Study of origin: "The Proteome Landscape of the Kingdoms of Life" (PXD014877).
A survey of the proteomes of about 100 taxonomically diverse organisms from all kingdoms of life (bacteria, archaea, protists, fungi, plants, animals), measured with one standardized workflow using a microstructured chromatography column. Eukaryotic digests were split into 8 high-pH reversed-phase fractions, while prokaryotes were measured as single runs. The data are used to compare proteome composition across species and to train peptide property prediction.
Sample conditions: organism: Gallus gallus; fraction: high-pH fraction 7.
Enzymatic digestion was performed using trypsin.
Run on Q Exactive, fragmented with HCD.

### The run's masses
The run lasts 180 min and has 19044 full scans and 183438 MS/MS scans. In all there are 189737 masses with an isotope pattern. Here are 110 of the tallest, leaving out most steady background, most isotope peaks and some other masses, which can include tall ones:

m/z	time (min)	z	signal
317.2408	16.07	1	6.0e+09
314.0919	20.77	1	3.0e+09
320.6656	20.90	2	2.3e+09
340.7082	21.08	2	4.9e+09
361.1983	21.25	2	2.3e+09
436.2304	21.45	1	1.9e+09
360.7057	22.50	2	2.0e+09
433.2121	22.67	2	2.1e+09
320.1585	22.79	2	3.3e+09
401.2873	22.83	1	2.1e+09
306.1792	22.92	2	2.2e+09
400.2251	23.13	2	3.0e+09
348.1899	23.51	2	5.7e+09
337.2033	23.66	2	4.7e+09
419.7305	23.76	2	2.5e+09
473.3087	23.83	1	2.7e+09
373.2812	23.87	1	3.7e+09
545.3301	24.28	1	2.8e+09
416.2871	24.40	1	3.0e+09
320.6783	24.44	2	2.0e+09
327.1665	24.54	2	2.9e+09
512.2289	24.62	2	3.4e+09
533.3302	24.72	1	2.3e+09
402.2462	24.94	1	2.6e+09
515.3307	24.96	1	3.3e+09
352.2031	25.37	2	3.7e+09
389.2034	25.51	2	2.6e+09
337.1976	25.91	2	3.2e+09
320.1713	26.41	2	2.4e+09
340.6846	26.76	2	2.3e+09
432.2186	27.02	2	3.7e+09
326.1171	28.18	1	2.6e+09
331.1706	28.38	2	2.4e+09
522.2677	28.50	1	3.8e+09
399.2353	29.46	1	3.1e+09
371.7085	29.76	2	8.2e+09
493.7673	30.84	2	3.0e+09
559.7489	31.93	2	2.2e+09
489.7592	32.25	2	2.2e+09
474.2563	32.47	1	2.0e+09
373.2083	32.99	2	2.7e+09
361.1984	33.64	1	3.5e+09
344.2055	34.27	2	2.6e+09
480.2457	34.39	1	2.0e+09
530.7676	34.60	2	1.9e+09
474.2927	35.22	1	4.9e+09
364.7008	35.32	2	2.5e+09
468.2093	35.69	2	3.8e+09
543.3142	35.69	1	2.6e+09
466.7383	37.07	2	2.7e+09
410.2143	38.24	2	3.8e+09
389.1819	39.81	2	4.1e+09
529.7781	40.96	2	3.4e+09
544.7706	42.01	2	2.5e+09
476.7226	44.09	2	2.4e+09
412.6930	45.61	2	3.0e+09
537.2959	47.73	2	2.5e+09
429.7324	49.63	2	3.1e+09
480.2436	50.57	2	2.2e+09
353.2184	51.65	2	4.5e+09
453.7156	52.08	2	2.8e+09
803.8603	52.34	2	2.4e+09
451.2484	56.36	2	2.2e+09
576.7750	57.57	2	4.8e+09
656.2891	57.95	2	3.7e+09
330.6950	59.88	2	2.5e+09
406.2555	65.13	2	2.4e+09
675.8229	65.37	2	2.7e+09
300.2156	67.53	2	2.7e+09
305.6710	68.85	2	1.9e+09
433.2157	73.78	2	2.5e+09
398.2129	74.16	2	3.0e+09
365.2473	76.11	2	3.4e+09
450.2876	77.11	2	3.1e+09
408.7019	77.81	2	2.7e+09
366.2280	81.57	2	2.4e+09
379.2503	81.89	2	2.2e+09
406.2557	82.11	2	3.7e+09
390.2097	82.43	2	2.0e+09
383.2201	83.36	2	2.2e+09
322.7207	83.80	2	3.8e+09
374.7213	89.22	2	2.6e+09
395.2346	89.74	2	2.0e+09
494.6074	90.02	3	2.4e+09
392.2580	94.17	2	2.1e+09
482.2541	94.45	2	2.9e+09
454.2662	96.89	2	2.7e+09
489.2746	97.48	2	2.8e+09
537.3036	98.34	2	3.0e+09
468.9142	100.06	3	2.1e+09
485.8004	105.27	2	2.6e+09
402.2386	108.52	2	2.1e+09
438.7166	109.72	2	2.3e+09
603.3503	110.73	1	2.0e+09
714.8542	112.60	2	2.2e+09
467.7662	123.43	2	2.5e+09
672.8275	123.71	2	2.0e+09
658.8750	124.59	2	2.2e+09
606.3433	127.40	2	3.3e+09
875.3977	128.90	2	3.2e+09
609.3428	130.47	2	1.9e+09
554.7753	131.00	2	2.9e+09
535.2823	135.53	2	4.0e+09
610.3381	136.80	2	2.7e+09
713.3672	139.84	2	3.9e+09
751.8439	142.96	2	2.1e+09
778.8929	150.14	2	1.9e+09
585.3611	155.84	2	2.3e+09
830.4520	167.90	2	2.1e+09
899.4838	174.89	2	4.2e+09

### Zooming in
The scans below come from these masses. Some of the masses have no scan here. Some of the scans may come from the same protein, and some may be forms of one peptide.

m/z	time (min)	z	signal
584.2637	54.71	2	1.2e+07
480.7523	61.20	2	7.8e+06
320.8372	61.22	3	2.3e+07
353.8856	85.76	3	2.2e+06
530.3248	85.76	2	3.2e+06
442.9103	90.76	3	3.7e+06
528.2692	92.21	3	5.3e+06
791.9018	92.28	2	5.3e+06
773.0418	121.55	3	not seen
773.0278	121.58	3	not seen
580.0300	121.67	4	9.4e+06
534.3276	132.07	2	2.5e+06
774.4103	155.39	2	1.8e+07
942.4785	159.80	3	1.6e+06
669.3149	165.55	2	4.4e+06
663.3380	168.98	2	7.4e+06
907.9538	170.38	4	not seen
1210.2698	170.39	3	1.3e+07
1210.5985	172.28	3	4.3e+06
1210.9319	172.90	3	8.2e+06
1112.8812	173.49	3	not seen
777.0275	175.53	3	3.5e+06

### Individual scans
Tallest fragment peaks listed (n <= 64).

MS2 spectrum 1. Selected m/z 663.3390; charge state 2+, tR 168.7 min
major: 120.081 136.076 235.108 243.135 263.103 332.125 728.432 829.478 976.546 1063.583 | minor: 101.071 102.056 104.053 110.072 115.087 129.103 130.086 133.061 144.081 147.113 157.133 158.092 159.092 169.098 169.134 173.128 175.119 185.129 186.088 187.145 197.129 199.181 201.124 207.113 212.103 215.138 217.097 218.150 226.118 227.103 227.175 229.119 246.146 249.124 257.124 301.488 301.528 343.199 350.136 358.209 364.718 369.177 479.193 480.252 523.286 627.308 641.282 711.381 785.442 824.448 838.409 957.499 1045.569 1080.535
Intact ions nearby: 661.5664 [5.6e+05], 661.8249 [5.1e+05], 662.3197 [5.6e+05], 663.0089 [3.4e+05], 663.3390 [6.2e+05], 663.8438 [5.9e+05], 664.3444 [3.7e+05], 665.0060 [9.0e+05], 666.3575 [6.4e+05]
Putative peptide: DFSFTPTEILR (0.99)
Peak assignments: 175.12 (y1 +R); 728.43 (y6); 364.72 (y6²⁺); 829.48 (y7 +T); 976.55 (y8 +F); 1063.58 (y9 +S); 263.10 (b2 +DF); 350.14 (b3 +S); 158.09 (y1-NH3); 1045.57 (y9-H2O); 523.29 (y9-H2O²⁺); 332.13 (b3-H2O); 479.19 (b4-H2O); 235.11 (a2); 199.18 (internal-IL-CO); 215.14 (internal-EI-CO); 227.18 (internal-IL); 243.14 (internal-EI); 249.12 (internal-FT); 102.06 (imm(E)); 120.08 (imm(F))

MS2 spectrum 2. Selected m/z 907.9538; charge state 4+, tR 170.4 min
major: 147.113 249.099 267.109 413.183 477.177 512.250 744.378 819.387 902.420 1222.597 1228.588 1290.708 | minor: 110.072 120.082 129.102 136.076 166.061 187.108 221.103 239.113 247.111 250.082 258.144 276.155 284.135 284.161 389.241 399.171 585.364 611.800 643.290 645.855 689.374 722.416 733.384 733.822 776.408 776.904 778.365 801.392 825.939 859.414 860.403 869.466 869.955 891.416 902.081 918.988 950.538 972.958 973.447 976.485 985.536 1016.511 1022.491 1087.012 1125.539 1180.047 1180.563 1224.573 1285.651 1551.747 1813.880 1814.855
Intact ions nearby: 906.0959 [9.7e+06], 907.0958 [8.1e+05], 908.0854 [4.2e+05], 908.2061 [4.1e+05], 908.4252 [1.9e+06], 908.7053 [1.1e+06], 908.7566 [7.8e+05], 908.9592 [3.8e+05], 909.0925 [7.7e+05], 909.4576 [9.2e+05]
Putative peptide: GVGFSQNNGAGSENFGLGVVSVSSSPSGVEVHPVLEK (0.90)
Peak assignments: 147.11 (y1 +K); 276.16 (y2 +E); 389.24 (y3 +L); 585.36 (y5 +PV); 722.42 (y6 +H); 950.54 (y8 +EV); 1290.71 (y12); 645.86 (y12²⁺); 689.37 (y13²⁺ +S); 776.41 (y15²⁺ +SS); 825.94 (y16²⁺ +V); 869.47 (y17²⁺ +S); 918.99 (y18²⁺ +V); 258.14 (y2-H2O); 129.10 (a2); 110.07 (imm(H)); 120.08 (imm(F)); 776.90 (y15²⁺ M+1)

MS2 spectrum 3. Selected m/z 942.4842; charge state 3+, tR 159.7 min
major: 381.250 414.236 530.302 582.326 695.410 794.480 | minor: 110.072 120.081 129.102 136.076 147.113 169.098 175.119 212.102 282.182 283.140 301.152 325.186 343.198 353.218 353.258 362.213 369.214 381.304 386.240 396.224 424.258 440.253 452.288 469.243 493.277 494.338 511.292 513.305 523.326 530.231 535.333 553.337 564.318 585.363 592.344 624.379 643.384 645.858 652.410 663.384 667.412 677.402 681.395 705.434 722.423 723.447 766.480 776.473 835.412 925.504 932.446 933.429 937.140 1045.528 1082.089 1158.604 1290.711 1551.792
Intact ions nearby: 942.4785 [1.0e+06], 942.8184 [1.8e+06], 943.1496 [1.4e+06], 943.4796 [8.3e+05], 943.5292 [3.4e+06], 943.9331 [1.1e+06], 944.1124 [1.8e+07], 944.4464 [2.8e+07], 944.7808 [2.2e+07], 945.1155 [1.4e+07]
Against scan 2, this peptide measures about 803.36 Da lighter. Recurring here: scan 2's y1, y5, y6, y12 and y12²⁺.
Putative peptide: GAGSENFGLGVVSVSSSPSGVEVHPVLEK (0.60) or APLGTAAYFQC[+57.0215]LVRGSPRPTVSWYK (0.05) or something else (0.35)
The evidence is split between these peptides.
Peak assignments (first sequence): 147.11 (y1 +K); 585.36 (y5); 722.42 (y6 +H); 1290.71 (y12); 645.86 (y12²⁺); 1082.09 (y22²⁺); 129.10 (y1-H2O); 110.07 (imm(H)); 120.08 (imm(F))

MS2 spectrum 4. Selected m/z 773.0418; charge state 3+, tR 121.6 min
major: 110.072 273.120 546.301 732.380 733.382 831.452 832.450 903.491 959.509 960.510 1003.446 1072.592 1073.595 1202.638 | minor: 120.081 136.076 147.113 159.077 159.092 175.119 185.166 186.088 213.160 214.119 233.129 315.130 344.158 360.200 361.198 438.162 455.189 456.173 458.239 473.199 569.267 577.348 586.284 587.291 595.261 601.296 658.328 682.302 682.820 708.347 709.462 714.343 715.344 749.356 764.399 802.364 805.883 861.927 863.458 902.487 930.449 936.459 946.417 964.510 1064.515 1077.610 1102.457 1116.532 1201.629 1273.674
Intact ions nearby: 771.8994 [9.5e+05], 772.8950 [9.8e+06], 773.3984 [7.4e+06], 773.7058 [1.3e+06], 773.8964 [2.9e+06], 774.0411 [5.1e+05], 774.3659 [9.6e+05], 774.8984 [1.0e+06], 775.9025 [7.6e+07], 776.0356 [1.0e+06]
Putative peptide: AAWEHLLDQHLGGSSGAEPGER (0.90)
Peak assignments: 175.12 (y1 +R); 458.24 (y4 +PGE); 658.33 (y6 +AE); 715.34 (y7 +G); 802.36 (y8 +S); 946.42 (y10 +GS); 1003.45 (y11 +G); 1116.53 (y12 +L); 861.93 (y17²⁺); 595.26 (b5); 708.35 (b6 +L); 936.46 (b8 +LD); 1064.52 (b9 +Q); 601.30 (b10²⁺ +H); 930.45 (b18²⁺); 344.16 (y3-NH3); 569.27 (y5-H2O); 682.82 (y14-NH3²⁺); 749.36 (b14-H2O²⁺); 110.07 (imm(H)); 159.09 (imm(W))
Likely co-fragmented peptide: SANAELGAVWSVGQR/2 at m/z 772.89, with 159.08 (b2); 273.12 (b3); 360.20 (y3); 473.20 (b5); 546.30 (y5); 586.28 (b6); 714.34 (b8); 732.38 (y6); 831.45 (y7); 902.49 (y8); 959.51 (y9); 1072.59 (y10); 1201.63 (y11)

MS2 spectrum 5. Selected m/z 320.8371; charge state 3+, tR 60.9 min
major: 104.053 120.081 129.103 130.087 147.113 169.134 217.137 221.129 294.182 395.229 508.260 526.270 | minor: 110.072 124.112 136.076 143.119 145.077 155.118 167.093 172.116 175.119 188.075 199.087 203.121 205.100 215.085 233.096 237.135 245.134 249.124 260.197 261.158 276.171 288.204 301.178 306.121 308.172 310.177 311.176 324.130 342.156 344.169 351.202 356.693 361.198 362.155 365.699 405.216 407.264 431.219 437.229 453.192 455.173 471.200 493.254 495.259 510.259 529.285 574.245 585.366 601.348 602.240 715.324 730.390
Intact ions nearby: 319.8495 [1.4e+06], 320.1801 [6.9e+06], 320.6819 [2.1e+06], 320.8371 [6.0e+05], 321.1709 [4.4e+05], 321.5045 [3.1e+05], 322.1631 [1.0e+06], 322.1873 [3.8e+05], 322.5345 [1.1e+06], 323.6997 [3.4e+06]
Putative peptide: VMEGHLFK (0.99)
Peak assignments: 147.11 (y1 +K); 294.18 (y2 +F); 407.26 (y3 +L); 601.35 (y5 +GH); 301.18 (y5²⁺); 730.39 (y6 +E); 365.70 (y6²⁺); 431.22 (y7²⁺ +M); 129.10 (y1-H2O); 130.09 (y1-NH3); 276.17 (y2-H2O); 356.69 (y6-H2O²⁺); 203.12 (a2); 306.12 (internal-EGH-H2O); 308.17 (internal-GHL); 324.13 (internal-EGH); 455.17 (internal-MEGH); 104.05 (imm(M)); 110.07 (imm(H)); 120.08 (imm(F))

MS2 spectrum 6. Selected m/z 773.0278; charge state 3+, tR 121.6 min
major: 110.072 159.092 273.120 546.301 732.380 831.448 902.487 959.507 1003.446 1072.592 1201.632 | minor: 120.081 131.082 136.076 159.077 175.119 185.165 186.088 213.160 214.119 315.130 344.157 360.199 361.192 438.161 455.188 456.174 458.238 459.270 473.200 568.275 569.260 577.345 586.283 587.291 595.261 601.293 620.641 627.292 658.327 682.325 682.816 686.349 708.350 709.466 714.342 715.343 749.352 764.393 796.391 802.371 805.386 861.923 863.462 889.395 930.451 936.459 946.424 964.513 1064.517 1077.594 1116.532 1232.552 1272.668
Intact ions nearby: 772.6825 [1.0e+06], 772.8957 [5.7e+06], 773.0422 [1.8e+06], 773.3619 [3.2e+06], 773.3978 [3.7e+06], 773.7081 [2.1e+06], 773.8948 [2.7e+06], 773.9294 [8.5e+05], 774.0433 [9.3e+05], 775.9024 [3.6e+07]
The same precursor as scan 4 and at about the same time. The peaks in common include scan 4's y4, y6, y7, y8, y10, y11, y12 and y17²⁺.
Putative peptide: AAWEHLLDQHLGGSSGAEPGER (0.90)
Peak assignments: 175.12 (y1 +R); 458.24 (y4 +PGE); 658.33 (y6 +AE); 715.34 (y7 +G); 802.37 (y8 +S); 889.40 (y9 +S); 946.42 (y10 +G); 1003.45 (y11 +G); 1116.53 (y12 +L); 627.29 (y13²⁺ +H); 805.39 (y16²⁺ +LDQ); 861.92 (y17²⁺ +L); 595.26 (b5); 708.35 (b6 +L); 936.46 (b8 +LD); 1064.52 (b9 +Q); 601.29 (b10²⁺ +H); 686.35 (b12²⁺ +LG); 930.45 (b18²⁺); 344.16 (y3-NH3); 569.26 (y5-H2O); 682.33 (y14-H2O²⁺); 682.82 (y14-NH3²⁺); 796.39 (y16-H2O²⁺); 749.35 (b14-H2O²⁺); 110.07 (imm(H)); 159.09 (imm(W))

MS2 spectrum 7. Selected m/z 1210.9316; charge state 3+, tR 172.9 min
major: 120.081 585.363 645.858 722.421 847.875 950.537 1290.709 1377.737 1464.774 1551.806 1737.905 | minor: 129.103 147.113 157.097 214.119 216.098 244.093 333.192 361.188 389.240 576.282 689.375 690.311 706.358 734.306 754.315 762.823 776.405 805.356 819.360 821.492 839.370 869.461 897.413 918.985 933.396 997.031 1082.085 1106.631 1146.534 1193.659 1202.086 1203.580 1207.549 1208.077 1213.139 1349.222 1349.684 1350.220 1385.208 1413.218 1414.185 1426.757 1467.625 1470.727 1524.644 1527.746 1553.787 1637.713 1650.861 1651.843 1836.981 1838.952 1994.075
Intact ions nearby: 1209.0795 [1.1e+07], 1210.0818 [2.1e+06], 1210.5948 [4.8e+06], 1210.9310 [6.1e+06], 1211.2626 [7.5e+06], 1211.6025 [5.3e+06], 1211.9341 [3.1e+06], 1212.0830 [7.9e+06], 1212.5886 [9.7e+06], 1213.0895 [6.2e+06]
Putative peptide: GVGFSQNN[+0.9840]GAGSENFGLGVVSVSSSPSGVEVHPVLEK selected as M+1 (0.60) or GVGFSQNNGAGSEN[+0.9840]FGLGVVSVSSSPSGVEVHPVLEK selected as M+1 (0.25)
Peak assignments (first sequence): 147.11 (y1 +K); 389.24 (y3 +LE); 585.36 (y5 +PV); 722.42 (y6 +H); 821.49 (y7 +V); 950.54 (y8 +E); 1106.63 (y10 +GV); 1193.66 (y11 +S); 1290.71 (y12 +P); 645.86 (y12²⁺); 1377.74 (y13 +S); 689.38 (y13²⁺); 1464.77 (y14 +S); 1551.81 (y15 +S); 776.41 (y15²⁺); 1650.86 (y16 +V); 1737.91 (y17 +S); 869.46 (y17²⁺); 1836.98 (y18 +V); 918.99 (y18²⁺); 997.03 (y20²⁺ +GV); 1082.09 (y22²⁺ +GL); 1413.22 (y29²⁺); 1470.73 (y30²⁺ +N[+0.9840]); 1527.75 (y31²⁺ +N); 157.10 (b2 +GV); 214.12 (b3 +G); 361.19 (b4 +F); 576.28 (b6 +SQ); 690.31 (b7 +N); 805.36 (b8 +N[+0.9840]); 933.40 (b10 +GA); 1467.63 (b15); 1524.64 (b16 +G); 1637.71 (b17 +L); 129.10 (a2); 333.19 (a4); 216.10 (internal-SQ); 244.09 (internal-EN); 120.08 (imm(F))

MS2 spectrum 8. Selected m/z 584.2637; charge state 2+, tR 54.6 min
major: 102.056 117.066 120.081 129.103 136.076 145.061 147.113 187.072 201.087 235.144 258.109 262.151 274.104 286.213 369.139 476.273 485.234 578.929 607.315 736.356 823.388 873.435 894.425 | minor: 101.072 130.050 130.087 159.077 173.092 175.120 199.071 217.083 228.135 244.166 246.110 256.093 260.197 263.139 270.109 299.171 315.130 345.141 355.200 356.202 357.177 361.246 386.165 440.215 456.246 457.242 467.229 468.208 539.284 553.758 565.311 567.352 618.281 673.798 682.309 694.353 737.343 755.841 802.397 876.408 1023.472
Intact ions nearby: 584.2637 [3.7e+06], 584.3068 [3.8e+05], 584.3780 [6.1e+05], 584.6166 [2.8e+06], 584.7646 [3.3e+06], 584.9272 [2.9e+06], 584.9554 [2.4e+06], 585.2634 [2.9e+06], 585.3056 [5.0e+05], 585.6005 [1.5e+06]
Putative peptide: SGEASEMDTLK (0.99)
Peak assignments: 147.11 (y1 +K); 260.20 (y2 +L); 361.25 (y3 +T); 476.27 (y4 +D); 607.32 (y5 +M); 736.36 (y6 +E); 823.39 (y7 +S); 894.43 (y8 +A); 1023.47 (y9 +E); 145.06 (b2 +SG); 274.10 (b3 +E); 345.14 (b4 +A); 129.10 (y1-H2O); 130.09 (y1-NH3); 876.41 (y8-H2O); 256.09 (b3-H2O); 117.07 (a2); 246.11 (a3); 258.11 (internal-GEA); 102.06 (imm(E))

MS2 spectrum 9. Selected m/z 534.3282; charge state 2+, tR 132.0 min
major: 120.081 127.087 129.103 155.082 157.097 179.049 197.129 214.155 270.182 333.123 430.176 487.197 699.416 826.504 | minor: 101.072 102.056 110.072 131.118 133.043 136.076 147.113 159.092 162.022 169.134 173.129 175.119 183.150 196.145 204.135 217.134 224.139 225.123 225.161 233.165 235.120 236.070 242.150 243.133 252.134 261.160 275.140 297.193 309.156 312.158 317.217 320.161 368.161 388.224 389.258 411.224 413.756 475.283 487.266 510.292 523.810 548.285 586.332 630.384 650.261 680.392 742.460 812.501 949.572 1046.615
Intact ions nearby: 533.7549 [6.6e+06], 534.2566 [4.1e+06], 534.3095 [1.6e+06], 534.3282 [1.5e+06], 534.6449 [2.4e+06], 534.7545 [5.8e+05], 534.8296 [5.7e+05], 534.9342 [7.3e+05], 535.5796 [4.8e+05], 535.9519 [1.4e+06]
Putative peptide: QLPVDVVLGK (0.80) or something else (0.20)
Peak assignments: 147.11 (y1 +K); 204.14 (y2 +G); 317.22 (y3 +L); 630.38 (y6 +DVV); 826.50 (y8 +PV); 413.76 (y8²⁺); 242.15 (b2 +QL); 129.10 (y1-H2O); 224.14 (b2-H2O); 225.12 (b2-NH3); 101.07 (a1); 214.16 (a2)

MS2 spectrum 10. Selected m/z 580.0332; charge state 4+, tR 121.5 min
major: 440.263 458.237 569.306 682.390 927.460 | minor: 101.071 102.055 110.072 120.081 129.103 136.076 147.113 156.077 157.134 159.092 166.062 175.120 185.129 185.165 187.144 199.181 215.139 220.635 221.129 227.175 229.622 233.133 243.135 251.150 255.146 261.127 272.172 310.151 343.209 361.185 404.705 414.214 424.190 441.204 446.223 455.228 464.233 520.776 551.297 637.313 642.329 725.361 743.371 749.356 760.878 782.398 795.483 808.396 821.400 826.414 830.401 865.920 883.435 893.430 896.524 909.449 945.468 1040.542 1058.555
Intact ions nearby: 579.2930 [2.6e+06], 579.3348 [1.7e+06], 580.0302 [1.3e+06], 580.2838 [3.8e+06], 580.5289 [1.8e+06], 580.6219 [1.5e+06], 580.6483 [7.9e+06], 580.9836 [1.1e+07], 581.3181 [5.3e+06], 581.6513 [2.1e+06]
Putative peptide: AAWEHLLDQHLGGSSGAEPGER (0.90)
Peak assignments: 175.12 (y1 +R); 361.19 (y3 +GE); 458.24 (y4 +P); 229.62 (y4²⁺); 749.36 (y21³⁺); 830.40 (b16²⁺); 865.92 (b17²⁺ +A); 821.40 (b16-H2O²⁺); 101.07 (imm(Q)); 102.06 (imm(E)); 110.07 (imm(H)); 159.09 (imm(W))
Likely co-fragmented peptide: IHYLDTTTLIEPAPR/3 at m/z 580.65, with 251.15 (b2); 272.17 (y2); 343.21 (y3); 414.21 (b3); 440.26 (y4); 569.31 (y5); 642.33 (b5); 682.39 (y6); 743.37 (b6); 896.52 (y8); 945.47 (b8); 1058.56 (b9)

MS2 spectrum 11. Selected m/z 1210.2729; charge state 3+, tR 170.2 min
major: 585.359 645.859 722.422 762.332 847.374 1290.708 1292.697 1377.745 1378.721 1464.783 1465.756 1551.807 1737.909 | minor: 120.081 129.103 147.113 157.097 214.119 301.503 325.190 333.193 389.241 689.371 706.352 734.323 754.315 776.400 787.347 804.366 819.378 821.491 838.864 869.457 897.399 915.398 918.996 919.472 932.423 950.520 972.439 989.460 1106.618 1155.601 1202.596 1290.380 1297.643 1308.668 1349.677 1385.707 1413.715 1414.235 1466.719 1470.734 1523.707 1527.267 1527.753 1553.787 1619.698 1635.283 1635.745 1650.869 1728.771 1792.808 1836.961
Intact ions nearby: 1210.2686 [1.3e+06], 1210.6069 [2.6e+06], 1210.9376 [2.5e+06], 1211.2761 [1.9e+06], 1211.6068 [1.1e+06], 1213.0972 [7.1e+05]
Same neutral mass as scan 2, in a different charge state and at about the same time. Shared peaks include that scan's y6, y8, y12, y12²⁺, y13²⁺, y15²⁺, y17²⁺ and y18²⁺.
Putative peptide: GVGFSQNNGAGSENFGLGVVSVSSSPSGVEVHPVLEK (0.99)
Peak assignments: 147.11 (y1 +K); 389.24 (y3 +LE); 585.36 (y5 +PV); 722.42 (y6 +H); 821.49 (y7 +V); 950.52 (y8 +E); 1106.62 (y10 +GV); 1290.71 (y12 +PS); 645.86 (y12²⁺); 1377.75 (y13 +S); 689.37 (y13²⁺); 1464.78 (y14 +S); 1551.81 (y15 +S); 776.40 (y15²⁺); 1650.87 (y16 +V); 1737.91 (y17 +S); 869.46 (y17²⁺); 1836.96 (y18 +V); 919.00 (y18²⁺); 1527.27 (y31²⁺); 157.10 (b2 +GV); 214.12 (b3 +G); 804.37 (b8); 932.42 (b10 +GA); 989.46 (b11 +G); 1792.81 (b19); 787.35 (b8-NH3); 915.40 (b10-NH3); 1619.70 (b17-NH3); 129.10 (a2); 120.08 (imm(F))

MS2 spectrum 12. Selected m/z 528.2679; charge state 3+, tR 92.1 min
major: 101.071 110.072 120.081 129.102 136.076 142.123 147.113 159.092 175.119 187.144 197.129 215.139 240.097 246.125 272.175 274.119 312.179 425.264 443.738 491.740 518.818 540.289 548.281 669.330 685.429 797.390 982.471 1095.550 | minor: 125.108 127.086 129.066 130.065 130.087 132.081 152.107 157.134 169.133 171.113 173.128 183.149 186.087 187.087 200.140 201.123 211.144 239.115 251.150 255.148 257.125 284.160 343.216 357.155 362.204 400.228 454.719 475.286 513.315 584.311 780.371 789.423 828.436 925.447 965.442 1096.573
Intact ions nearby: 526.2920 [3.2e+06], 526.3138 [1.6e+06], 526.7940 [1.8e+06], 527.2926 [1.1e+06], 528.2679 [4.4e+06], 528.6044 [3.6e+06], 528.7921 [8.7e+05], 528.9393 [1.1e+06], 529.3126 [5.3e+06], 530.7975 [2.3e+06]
Putative peptide: LTSWLGQQEDIHR (0.90)
Peak assignments: 175.12 (y1 +R); 312.18 (y2 +H); 425.26 (y3 +I); 540.29 (y4 +D); 669.33 (y5 +E); 797.39 (y6 +Q); 925.45 (y7 +Q); 982.47 (y8 +G); 491.74 (y8²⁺); 1095.55 (y9 +L); 548.28 (y9²⁺); 215.14 (b2 +LT); 780.37 (y6-NH3); 454.72 (y7-NH3²⁺); 965.44 (y8-NH3); 197.13 (b2-H2O); 284.16 (b3-H2O); 187.14 (a2); 171.11 (internal-LG); 186.09 (internal-GQ); 246.13 (internal-SW-CO); 251.15 (internal-IH); 257.13 (internal-QQ); 274.12 (internal-SW); 101.07 (imm(Q)); 110.07 (imm(H)); 159.09 (imm(W))

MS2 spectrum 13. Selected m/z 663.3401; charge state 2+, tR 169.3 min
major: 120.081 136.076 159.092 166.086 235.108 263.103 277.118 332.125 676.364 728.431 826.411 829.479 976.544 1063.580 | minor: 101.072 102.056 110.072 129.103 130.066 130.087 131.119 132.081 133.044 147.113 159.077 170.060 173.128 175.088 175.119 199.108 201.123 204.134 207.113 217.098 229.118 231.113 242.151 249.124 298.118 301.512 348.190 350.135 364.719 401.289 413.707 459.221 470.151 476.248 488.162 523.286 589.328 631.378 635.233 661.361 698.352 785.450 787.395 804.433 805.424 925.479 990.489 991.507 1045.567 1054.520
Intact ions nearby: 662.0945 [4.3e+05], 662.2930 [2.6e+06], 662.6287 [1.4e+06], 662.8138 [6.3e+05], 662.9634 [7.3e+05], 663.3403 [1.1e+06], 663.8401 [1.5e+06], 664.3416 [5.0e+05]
The same precursor as scan 1. Recurring here: scan 1's b2, b3, y1, y6, y6²⁺, y7, y8 and y9.
Putative peptide: DFSFTPTEILR (0.99)
Peak assignments: 175.12 (y1 +R); 401.29 (y3 +IL); 631.38 (y5 +TE); 728.43 (y6 +P); 364.72 (y6²⁺); 829.48 (y7 +T); 976.54 (y8 +F); 1063.58 (y9 +S); 263.10 (b2 +DF); 350.14 (b3 +S); 1045.57 (y9-H2O); 523.29 (y9-H2O²⁺); 332.13 (b3-H2O); 235.11 (a2); 199.11 (internal-TP); 231.11 (internal-FT-H2O); 249.12 (internal-FT); 102.06 (imm(E)); 120.08 (imm(F))
Likely co-fragmented peptide: QDDEFC[+57.0215]SIWQSLQGSGK/3 at m/z 662.29, with 147.11 (y1); 204.13 (y2); 348.19 (y4); 476.25 (y5); 488.16 (b4); 589.33 (y6); 635.23 (b5); 676.36 (y7)

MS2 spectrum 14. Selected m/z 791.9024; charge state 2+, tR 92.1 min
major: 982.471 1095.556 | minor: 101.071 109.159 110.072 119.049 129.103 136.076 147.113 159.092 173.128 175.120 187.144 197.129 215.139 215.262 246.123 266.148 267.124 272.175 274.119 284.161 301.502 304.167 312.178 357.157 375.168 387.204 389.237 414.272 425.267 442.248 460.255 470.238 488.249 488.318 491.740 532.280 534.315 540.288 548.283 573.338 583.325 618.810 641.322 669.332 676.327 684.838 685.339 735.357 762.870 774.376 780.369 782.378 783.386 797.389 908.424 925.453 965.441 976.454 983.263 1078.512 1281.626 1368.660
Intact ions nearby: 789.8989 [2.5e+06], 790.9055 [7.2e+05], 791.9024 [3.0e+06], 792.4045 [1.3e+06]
Same neutral mass as scan 12, in a different charge state and at about the same time. Recurring here: that scan's y4, y5, y6, y7, y8, y8²⁺, y9 and y9²⁺.
Putative peptide: LTSWLGQQEDIHR (0.99)
Peak assignments: 175.12 (y1 +R); 312.18 (y2 +H); 425.27 (y3 +I); 540.29 (y4 +D); 669.33 (y5 +E); 797.39 (y6 +Q); 925.45 (y7 +Q); 982.47 (y8 +G); 491.74 (y8²⁺); 1095.56 (y9 +L); 548.28 (y9²⁺); 1281.63 (y10 +W); 641.32 (y10²⁺); 1368.66 (y11 +S); 684.84 (y11²⁺); 735.36 (y12²⁺ +T); 215.14 (b2 +LT); 488.25 (b4 +SW); 780.37 (y6-NH3); 908.42 (y7-NH3); 965.44 (y8-NH3); 1078.51 (y9-NH3); 676.33 (y11-NH3²⁺); 197.13 (b2-H2O); 284.16 (b3-H2O); 470.24 (b4-H2O); 583.33 (b5-H2O); 187.14 (a2); 460.26 (a4); 783.39 (precursor-NH3²⁺); 246.12 (internal-SW-CO); 274.12 (internal-SW); 357.16 (internal-TSW-H2O); 375.17 (internal-TSW); 387.20 (internal-SWL); 101.07 (imm(Q)); 110.07 (imm(H)); 159.09 (imm(W)); 685.34 (y11²⁺ M+1)

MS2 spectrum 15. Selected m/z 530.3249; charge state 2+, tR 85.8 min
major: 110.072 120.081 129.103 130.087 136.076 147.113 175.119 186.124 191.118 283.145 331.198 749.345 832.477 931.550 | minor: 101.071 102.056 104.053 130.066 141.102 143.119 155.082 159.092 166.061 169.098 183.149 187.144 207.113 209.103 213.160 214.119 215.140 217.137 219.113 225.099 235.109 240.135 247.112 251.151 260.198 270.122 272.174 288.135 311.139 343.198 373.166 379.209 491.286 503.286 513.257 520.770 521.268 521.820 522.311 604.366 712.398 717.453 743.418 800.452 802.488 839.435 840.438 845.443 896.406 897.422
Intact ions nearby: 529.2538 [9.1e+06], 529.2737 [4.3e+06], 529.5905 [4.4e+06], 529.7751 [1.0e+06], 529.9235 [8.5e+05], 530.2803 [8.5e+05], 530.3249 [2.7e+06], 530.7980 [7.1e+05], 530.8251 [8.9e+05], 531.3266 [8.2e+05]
Putative peptide: KVDLLSSGLK (0.99)
Peak assignments: 147.11 (y1 +K); 260.20 (y2 +L); 491.29 (y5 +SSG); 604.37 (y6 +L); 717.45 (y7 +L); 832.48 (y8 +D); 931.55 (y9 +V); 343.20 (b3 +KVD); 800.45 (b8); 129.10 (y1-H2O); 130.09 (y1-NH3)

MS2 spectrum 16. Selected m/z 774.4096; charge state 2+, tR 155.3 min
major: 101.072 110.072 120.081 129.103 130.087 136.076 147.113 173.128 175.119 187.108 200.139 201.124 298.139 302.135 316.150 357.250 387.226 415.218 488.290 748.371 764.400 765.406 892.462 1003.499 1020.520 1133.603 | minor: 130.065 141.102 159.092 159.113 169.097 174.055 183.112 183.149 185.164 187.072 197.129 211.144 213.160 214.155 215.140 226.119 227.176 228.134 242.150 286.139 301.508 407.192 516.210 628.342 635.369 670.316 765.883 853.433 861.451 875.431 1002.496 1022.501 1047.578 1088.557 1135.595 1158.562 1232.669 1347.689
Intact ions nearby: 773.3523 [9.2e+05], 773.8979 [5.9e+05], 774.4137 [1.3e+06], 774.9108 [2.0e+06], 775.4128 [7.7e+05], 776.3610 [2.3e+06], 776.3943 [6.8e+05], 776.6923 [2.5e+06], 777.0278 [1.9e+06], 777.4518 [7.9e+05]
Putative peptide: LSDVLQQEFMPIK (0.99)
Peak assignments: 147.11 (y1 +K); 357.25 (y3 +PI); 488.29 (y4 +M); 764.40 (y6 +EF); 892.46 (y7 +Q); 1020.52 (y8 +Q); 1133.60 (y9 +L); 1232.67 (y10 +V); 1347.69 (y11 +D); 201.12 (b2 +LS); 316.15 (b3 +D); 415.22 (b4 +V); 129.10 (y1-H2O); 130.09 (y1-NH3); 875.43 (y7-NH3); 1003.50 (y8-NH3); 183.11 (b2-H2O); 298.14 (b3-H2O); 173.13 (a2); 387.23 (a4); 765.41 (precursor-H2O²⁺); 183.15 (internal-PI-CO); 185.16 (internal-VL-CO); 211.14 (internal-PI); 213.16 (internal-VL); 214.16 (internal-LQ-CO); 242.15 (internal-LQ); 302.14 (internal-SDV); 101.07 (imm(Q)); 120.08 (imm(F))

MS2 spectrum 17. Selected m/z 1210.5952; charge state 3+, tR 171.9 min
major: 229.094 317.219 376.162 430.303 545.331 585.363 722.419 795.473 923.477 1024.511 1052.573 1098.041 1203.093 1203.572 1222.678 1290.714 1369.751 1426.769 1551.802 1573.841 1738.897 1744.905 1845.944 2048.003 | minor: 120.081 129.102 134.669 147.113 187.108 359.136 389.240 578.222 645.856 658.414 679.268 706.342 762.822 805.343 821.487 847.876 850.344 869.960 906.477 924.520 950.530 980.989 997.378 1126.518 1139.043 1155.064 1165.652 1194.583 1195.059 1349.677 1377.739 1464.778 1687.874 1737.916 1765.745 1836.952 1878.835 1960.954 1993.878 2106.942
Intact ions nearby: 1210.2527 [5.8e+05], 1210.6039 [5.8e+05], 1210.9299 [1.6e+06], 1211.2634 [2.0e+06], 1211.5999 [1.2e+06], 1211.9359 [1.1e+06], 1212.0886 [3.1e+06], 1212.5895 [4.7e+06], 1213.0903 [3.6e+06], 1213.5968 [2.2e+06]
Against scan 11, the neutral mass is about 0.97 Da heavier. Recurring here: scan 11's y8, y12, y12²⁺, y13, y14, y15, y17 and y18. Moved by the same mass: scan 11's b8 to 805.34.
Putative peptide: GVGFSQNN[+0.9840]GAGSENFGLGVVSVSSSPSGVEVHPVLEK (0.65) or GVGFSQN[+0.9840]NGAGSENFGLGVVSVSSSPSGVEVHPVLEK (0.10) or GVGFSQNNGAGSEN[+0.9840]FGLGVVSVSSSPSGVEVHPVLEK (0.05) or something else (0.20)
Localization is not certain.
Peak assignments (first sequence): 147.11 (y1 +K); 389.24 (y3 +LE); 585.36 (y5 +PV); 722.42 (y6 +H); 821.49 (y7 +V); 950.53 (y8 +E); 1290.71 (y12); 645.86 (y12²⁺); 1377.74 (y13 +S); 1464.78 (y14 +S); 1551.80 (y15 +S); 1737.92 (y17 +SV); 1836.95 (y18 +V); 805.34 (b8); 129.10 (a2); 120.08 (imm(F))

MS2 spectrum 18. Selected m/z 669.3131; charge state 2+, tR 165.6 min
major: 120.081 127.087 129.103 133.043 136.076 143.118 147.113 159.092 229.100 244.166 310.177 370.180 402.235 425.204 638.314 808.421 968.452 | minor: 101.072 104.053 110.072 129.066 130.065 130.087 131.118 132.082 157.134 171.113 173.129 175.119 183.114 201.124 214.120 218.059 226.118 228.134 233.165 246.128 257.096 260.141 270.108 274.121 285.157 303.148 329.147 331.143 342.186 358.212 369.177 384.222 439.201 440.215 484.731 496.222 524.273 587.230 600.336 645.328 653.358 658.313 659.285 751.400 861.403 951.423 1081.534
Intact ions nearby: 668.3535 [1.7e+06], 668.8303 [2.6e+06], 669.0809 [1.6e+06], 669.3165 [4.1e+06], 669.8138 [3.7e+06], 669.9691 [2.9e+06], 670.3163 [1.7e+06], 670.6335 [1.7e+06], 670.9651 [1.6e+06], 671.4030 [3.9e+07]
Putative peptide: unidentified

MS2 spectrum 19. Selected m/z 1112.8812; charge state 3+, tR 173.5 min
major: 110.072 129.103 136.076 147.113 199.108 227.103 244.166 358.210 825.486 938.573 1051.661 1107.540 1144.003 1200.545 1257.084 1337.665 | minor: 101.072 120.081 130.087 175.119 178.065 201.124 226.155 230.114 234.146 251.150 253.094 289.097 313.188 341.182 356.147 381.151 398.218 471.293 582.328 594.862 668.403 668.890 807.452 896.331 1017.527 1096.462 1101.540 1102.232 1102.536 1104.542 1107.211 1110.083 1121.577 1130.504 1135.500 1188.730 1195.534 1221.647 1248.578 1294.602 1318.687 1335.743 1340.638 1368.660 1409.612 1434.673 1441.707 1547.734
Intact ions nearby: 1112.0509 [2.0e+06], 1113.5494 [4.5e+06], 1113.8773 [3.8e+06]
Putative peptide: C[+57.0215]QGGNNAGHTVVVDGKEYDFHLLPSGIINPK (0.99)
Peak assignments: 147.11 (y1 +K); 244.17 (y2 +P); 358.21 (y3 +N); 471.29 (y4 +I); 825.49 (y8); 938.57 (y9 +L); 1051.66 (y10 +L); 1188.73 (y11 +H); 594.86 (y11²⁺); 668.40 (y12²⁺ +F); 807.45 (y14²⁺ +YD); 289.10 (b2 +C[+57.0215]Q); 1096.46 (b11); 1195.53 (b12 +V); 1294.60 (b13 +V); 1409.61 (b14 +D); 129.10 (y1-H2O); 130.09 (y1-NH3); 226.16 (y2-H2O); 341.18 (y3-NH3); 1107.21 (precursor-NH3³⁺); 201.12 (internal-TV); 251.15 (internal-HL); 398.22 (internal-FHL); 582.33 (internal-PSGIIN); 101.07 (imm(Q)); 110.07 (imm(H)); 120.08 (imm(F)); 136.08 (imm(Y)); 1107.54 (precursor-NH3³⁺ M+1)

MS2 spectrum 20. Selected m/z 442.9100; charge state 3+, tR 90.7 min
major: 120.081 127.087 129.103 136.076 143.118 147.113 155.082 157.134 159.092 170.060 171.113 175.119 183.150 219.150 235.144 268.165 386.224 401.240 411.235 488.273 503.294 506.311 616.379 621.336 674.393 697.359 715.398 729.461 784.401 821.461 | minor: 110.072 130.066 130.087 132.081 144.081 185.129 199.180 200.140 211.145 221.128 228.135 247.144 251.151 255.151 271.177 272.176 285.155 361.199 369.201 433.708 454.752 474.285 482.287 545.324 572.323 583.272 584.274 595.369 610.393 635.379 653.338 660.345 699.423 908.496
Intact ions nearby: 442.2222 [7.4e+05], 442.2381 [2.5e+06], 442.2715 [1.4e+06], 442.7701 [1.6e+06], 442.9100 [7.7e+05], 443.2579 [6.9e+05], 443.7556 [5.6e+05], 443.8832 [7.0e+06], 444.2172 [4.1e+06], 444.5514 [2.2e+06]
Putative peptide: VFATSPELLHGR (0.90)
Peak assignments: 175.12 (y1 +R); 369.20 (y3 +HG); 482.29 (y4 +L); 595.37 (y5 +L); 821.46 (y7 +PE); 411.24 (y7²⁺); 908.50 (y8 +S); 454.75 (y8²⁺); 247.14 (b2 +VF); 219.15 (a2); 110.07 (imm(H)); 120.08 (imm(F))

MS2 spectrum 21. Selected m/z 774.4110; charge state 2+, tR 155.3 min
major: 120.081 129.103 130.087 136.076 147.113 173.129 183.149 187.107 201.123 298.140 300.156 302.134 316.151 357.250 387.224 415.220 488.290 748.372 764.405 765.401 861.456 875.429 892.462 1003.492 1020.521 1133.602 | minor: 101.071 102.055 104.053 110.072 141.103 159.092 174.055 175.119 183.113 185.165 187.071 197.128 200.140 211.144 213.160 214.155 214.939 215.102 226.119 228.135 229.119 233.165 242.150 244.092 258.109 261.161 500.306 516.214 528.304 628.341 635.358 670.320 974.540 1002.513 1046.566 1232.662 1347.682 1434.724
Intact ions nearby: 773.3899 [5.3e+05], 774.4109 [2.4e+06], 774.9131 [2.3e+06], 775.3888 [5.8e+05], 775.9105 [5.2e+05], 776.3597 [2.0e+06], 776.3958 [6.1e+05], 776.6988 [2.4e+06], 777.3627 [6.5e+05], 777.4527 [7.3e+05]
Same precursor as scan 16 and at about the same time. Shared peaks include that scan's y1, y3, y4, y6, y7, y8, y9 and y10.
Putative peptide: LSDVLQQEFMPIK (0.99)
Peak assignments: 147.11 (y1 +K); 357.25 (y3 +PI); 488.29 (y4 +M); 635.36 (y5 +F); 764.41 (y6 +E); 892.46 (y7 +Q); 1020.52 (y8 +Q); 1133.60 (y9 +L); 1232.66 (y10 +V); 1434.72 (y12 +SD); 201.12 (b2 +LS); 316.15 (b3 +D); 415.22 (b4 +V); 528.30 (b5 +L); 129.10 (y1-H2O); 130.09 (y1-NH3); 875.43 (y7-NH3); 1002.51 (y8-H2O); 1003.49 (y8-NH3); 183.11 (b2-H2O); 298.14 (b3-H2O); 173.13 (a2); 387.22 (a4); 500.31 (a5); 765.40 (precursor-H2O²⁺); 183.15 (internal-PI-CO); 185.17 (internal-VL-CO); 187.11 (internal-DV-CO); 211.14 (internal-PI); 213.16 (internal-VL); 214.16 (internal-LQ-CO); 215.10 (internal-DV); 242.15 (internal-LQ); 258.11 (internal-QE); 302.13 (internal-SDV); 101.07 (imm(Q)); 102.06 (imm(E)); 104.05 (imm(M)); 120.08 (imm(F))

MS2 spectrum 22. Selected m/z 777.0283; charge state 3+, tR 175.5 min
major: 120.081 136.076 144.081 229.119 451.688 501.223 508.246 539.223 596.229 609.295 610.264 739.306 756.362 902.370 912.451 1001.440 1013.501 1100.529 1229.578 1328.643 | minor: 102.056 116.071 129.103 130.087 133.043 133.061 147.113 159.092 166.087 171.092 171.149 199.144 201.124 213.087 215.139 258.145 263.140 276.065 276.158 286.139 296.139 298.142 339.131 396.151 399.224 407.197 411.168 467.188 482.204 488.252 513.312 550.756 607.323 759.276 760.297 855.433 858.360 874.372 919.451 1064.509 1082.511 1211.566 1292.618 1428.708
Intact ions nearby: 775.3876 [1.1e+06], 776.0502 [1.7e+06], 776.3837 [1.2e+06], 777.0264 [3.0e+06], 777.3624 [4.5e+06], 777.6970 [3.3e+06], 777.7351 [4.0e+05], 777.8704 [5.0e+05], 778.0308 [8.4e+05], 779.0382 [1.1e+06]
Putative peptide: IPQNKDANSNFSTNSNSFSEK (0.20) or QAQQSQWGSKYALNENMSMK (0.20) or something else (0.60)
The evidence is split between these peptides.
Peak assignments (first sequence): 147.11 (y1 +K); 276.16 (y2 +E); 550.76 (y10²⁺); 1082.51 (b10); 1229.58 (b11 +F); 129.10 (y1-H2O); 130.09 (y1-NH3); 258.15 (y2-H2O); 1064.51 (b10-H2O); 1211.57 (b11-H2O); 102.06 (imm(E)); 120.08 (imm(F))

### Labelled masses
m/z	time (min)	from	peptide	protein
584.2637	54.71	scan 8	SGEASEMDTLK	PNPLA7
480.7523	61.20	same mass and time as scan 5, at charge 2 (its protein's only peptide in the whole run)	VMEGHLFK	ACAP1 (rests on one peptide)
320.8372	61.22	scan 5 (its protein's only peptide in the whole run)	VMEGHLFK	ACAP1 (rests on one peptide)
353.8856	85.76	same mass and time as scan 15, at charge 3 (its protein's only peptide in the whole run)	KVDLLSSGLK	SOGA1 (rests on one peptide)
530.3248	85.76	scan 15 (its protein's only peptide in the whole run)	KVDLLSSGLK	SOGA1 (rests on one peptide)
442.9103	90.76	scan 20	VFATSPELLHGR	DHX34
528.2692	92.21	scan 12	LTSWLGQQEDIHR	PNPLA7
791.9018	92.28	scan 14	LTSWLGQQEDIHR	PNPLA7
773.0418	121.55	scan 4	AAWEHLLDQHLGGSSGAEPGER	DHX34
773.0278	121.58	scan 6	AAWEHLLDQHLGGSSGAEPGER	DHX34
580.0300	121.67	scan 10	AAWEHLLDQHLGGSSGAEPGER	DHX34
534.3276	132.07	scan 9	QLPVDVVLGK (uncertain)	DHX34, if the peptide is right
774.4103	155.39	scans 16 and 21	LSDVLQQEFMPIK	RSBN1L
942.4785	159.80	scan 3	GAGSENFGLGVVSVSSSPSGVEVHPVLEK (uncertain)	YTHDF3, if the peptide is right
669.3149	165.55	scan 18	unknown	-
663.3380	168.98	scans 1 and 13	DFSFTPTEILR	DHX34
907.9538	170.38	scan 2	GVGFSQNNGAGSENFGLGVVSVSSSPSGVEVHPVLEK	YTHDF3
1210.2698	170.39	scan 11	GVGFSQNNGAGSENFGLGVVSVSSSPSGVEVHPVLEK	YTHDF3
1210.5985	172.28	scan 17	GVGFSQNN[+0.9840]GAGSENFGLGVVSVSSSPSGVEVHPVLEK (site uncertain)	YTHDF3
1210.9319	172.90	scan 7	GVGFSQNN[+0.9840]GAGSENFGLGVVSVSSSPSGVEVHPVLEK selected as M+1 (uncertain)	YTHDF3
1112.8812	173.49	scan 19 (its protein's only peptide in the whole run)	C[+57.0215]QGGNNAGHTVVVDGKEYDFHLLPSGIINPK	ADSS1 (rests on one peptide)
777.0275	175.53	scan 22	IPQNKDANSNFSTNSNSFSEK (only a guess)	-

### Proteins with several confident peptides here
- Scans 1, 4, 6, 10, 13 and 20: 3 peptides of RNA helicase (DHX34, A0A8V0XZB8). These scans cover residues 819-830, 918-939 and 1083-1093 of its 1099 residues. Scan 9 may belong here too.
- Scans 8, 12 and 14: 2 peptides of lysophospholipase (PNPLA7, A0A8V1AG25). These scans cover residues 395-405 and 832-844 of its 1363 residues.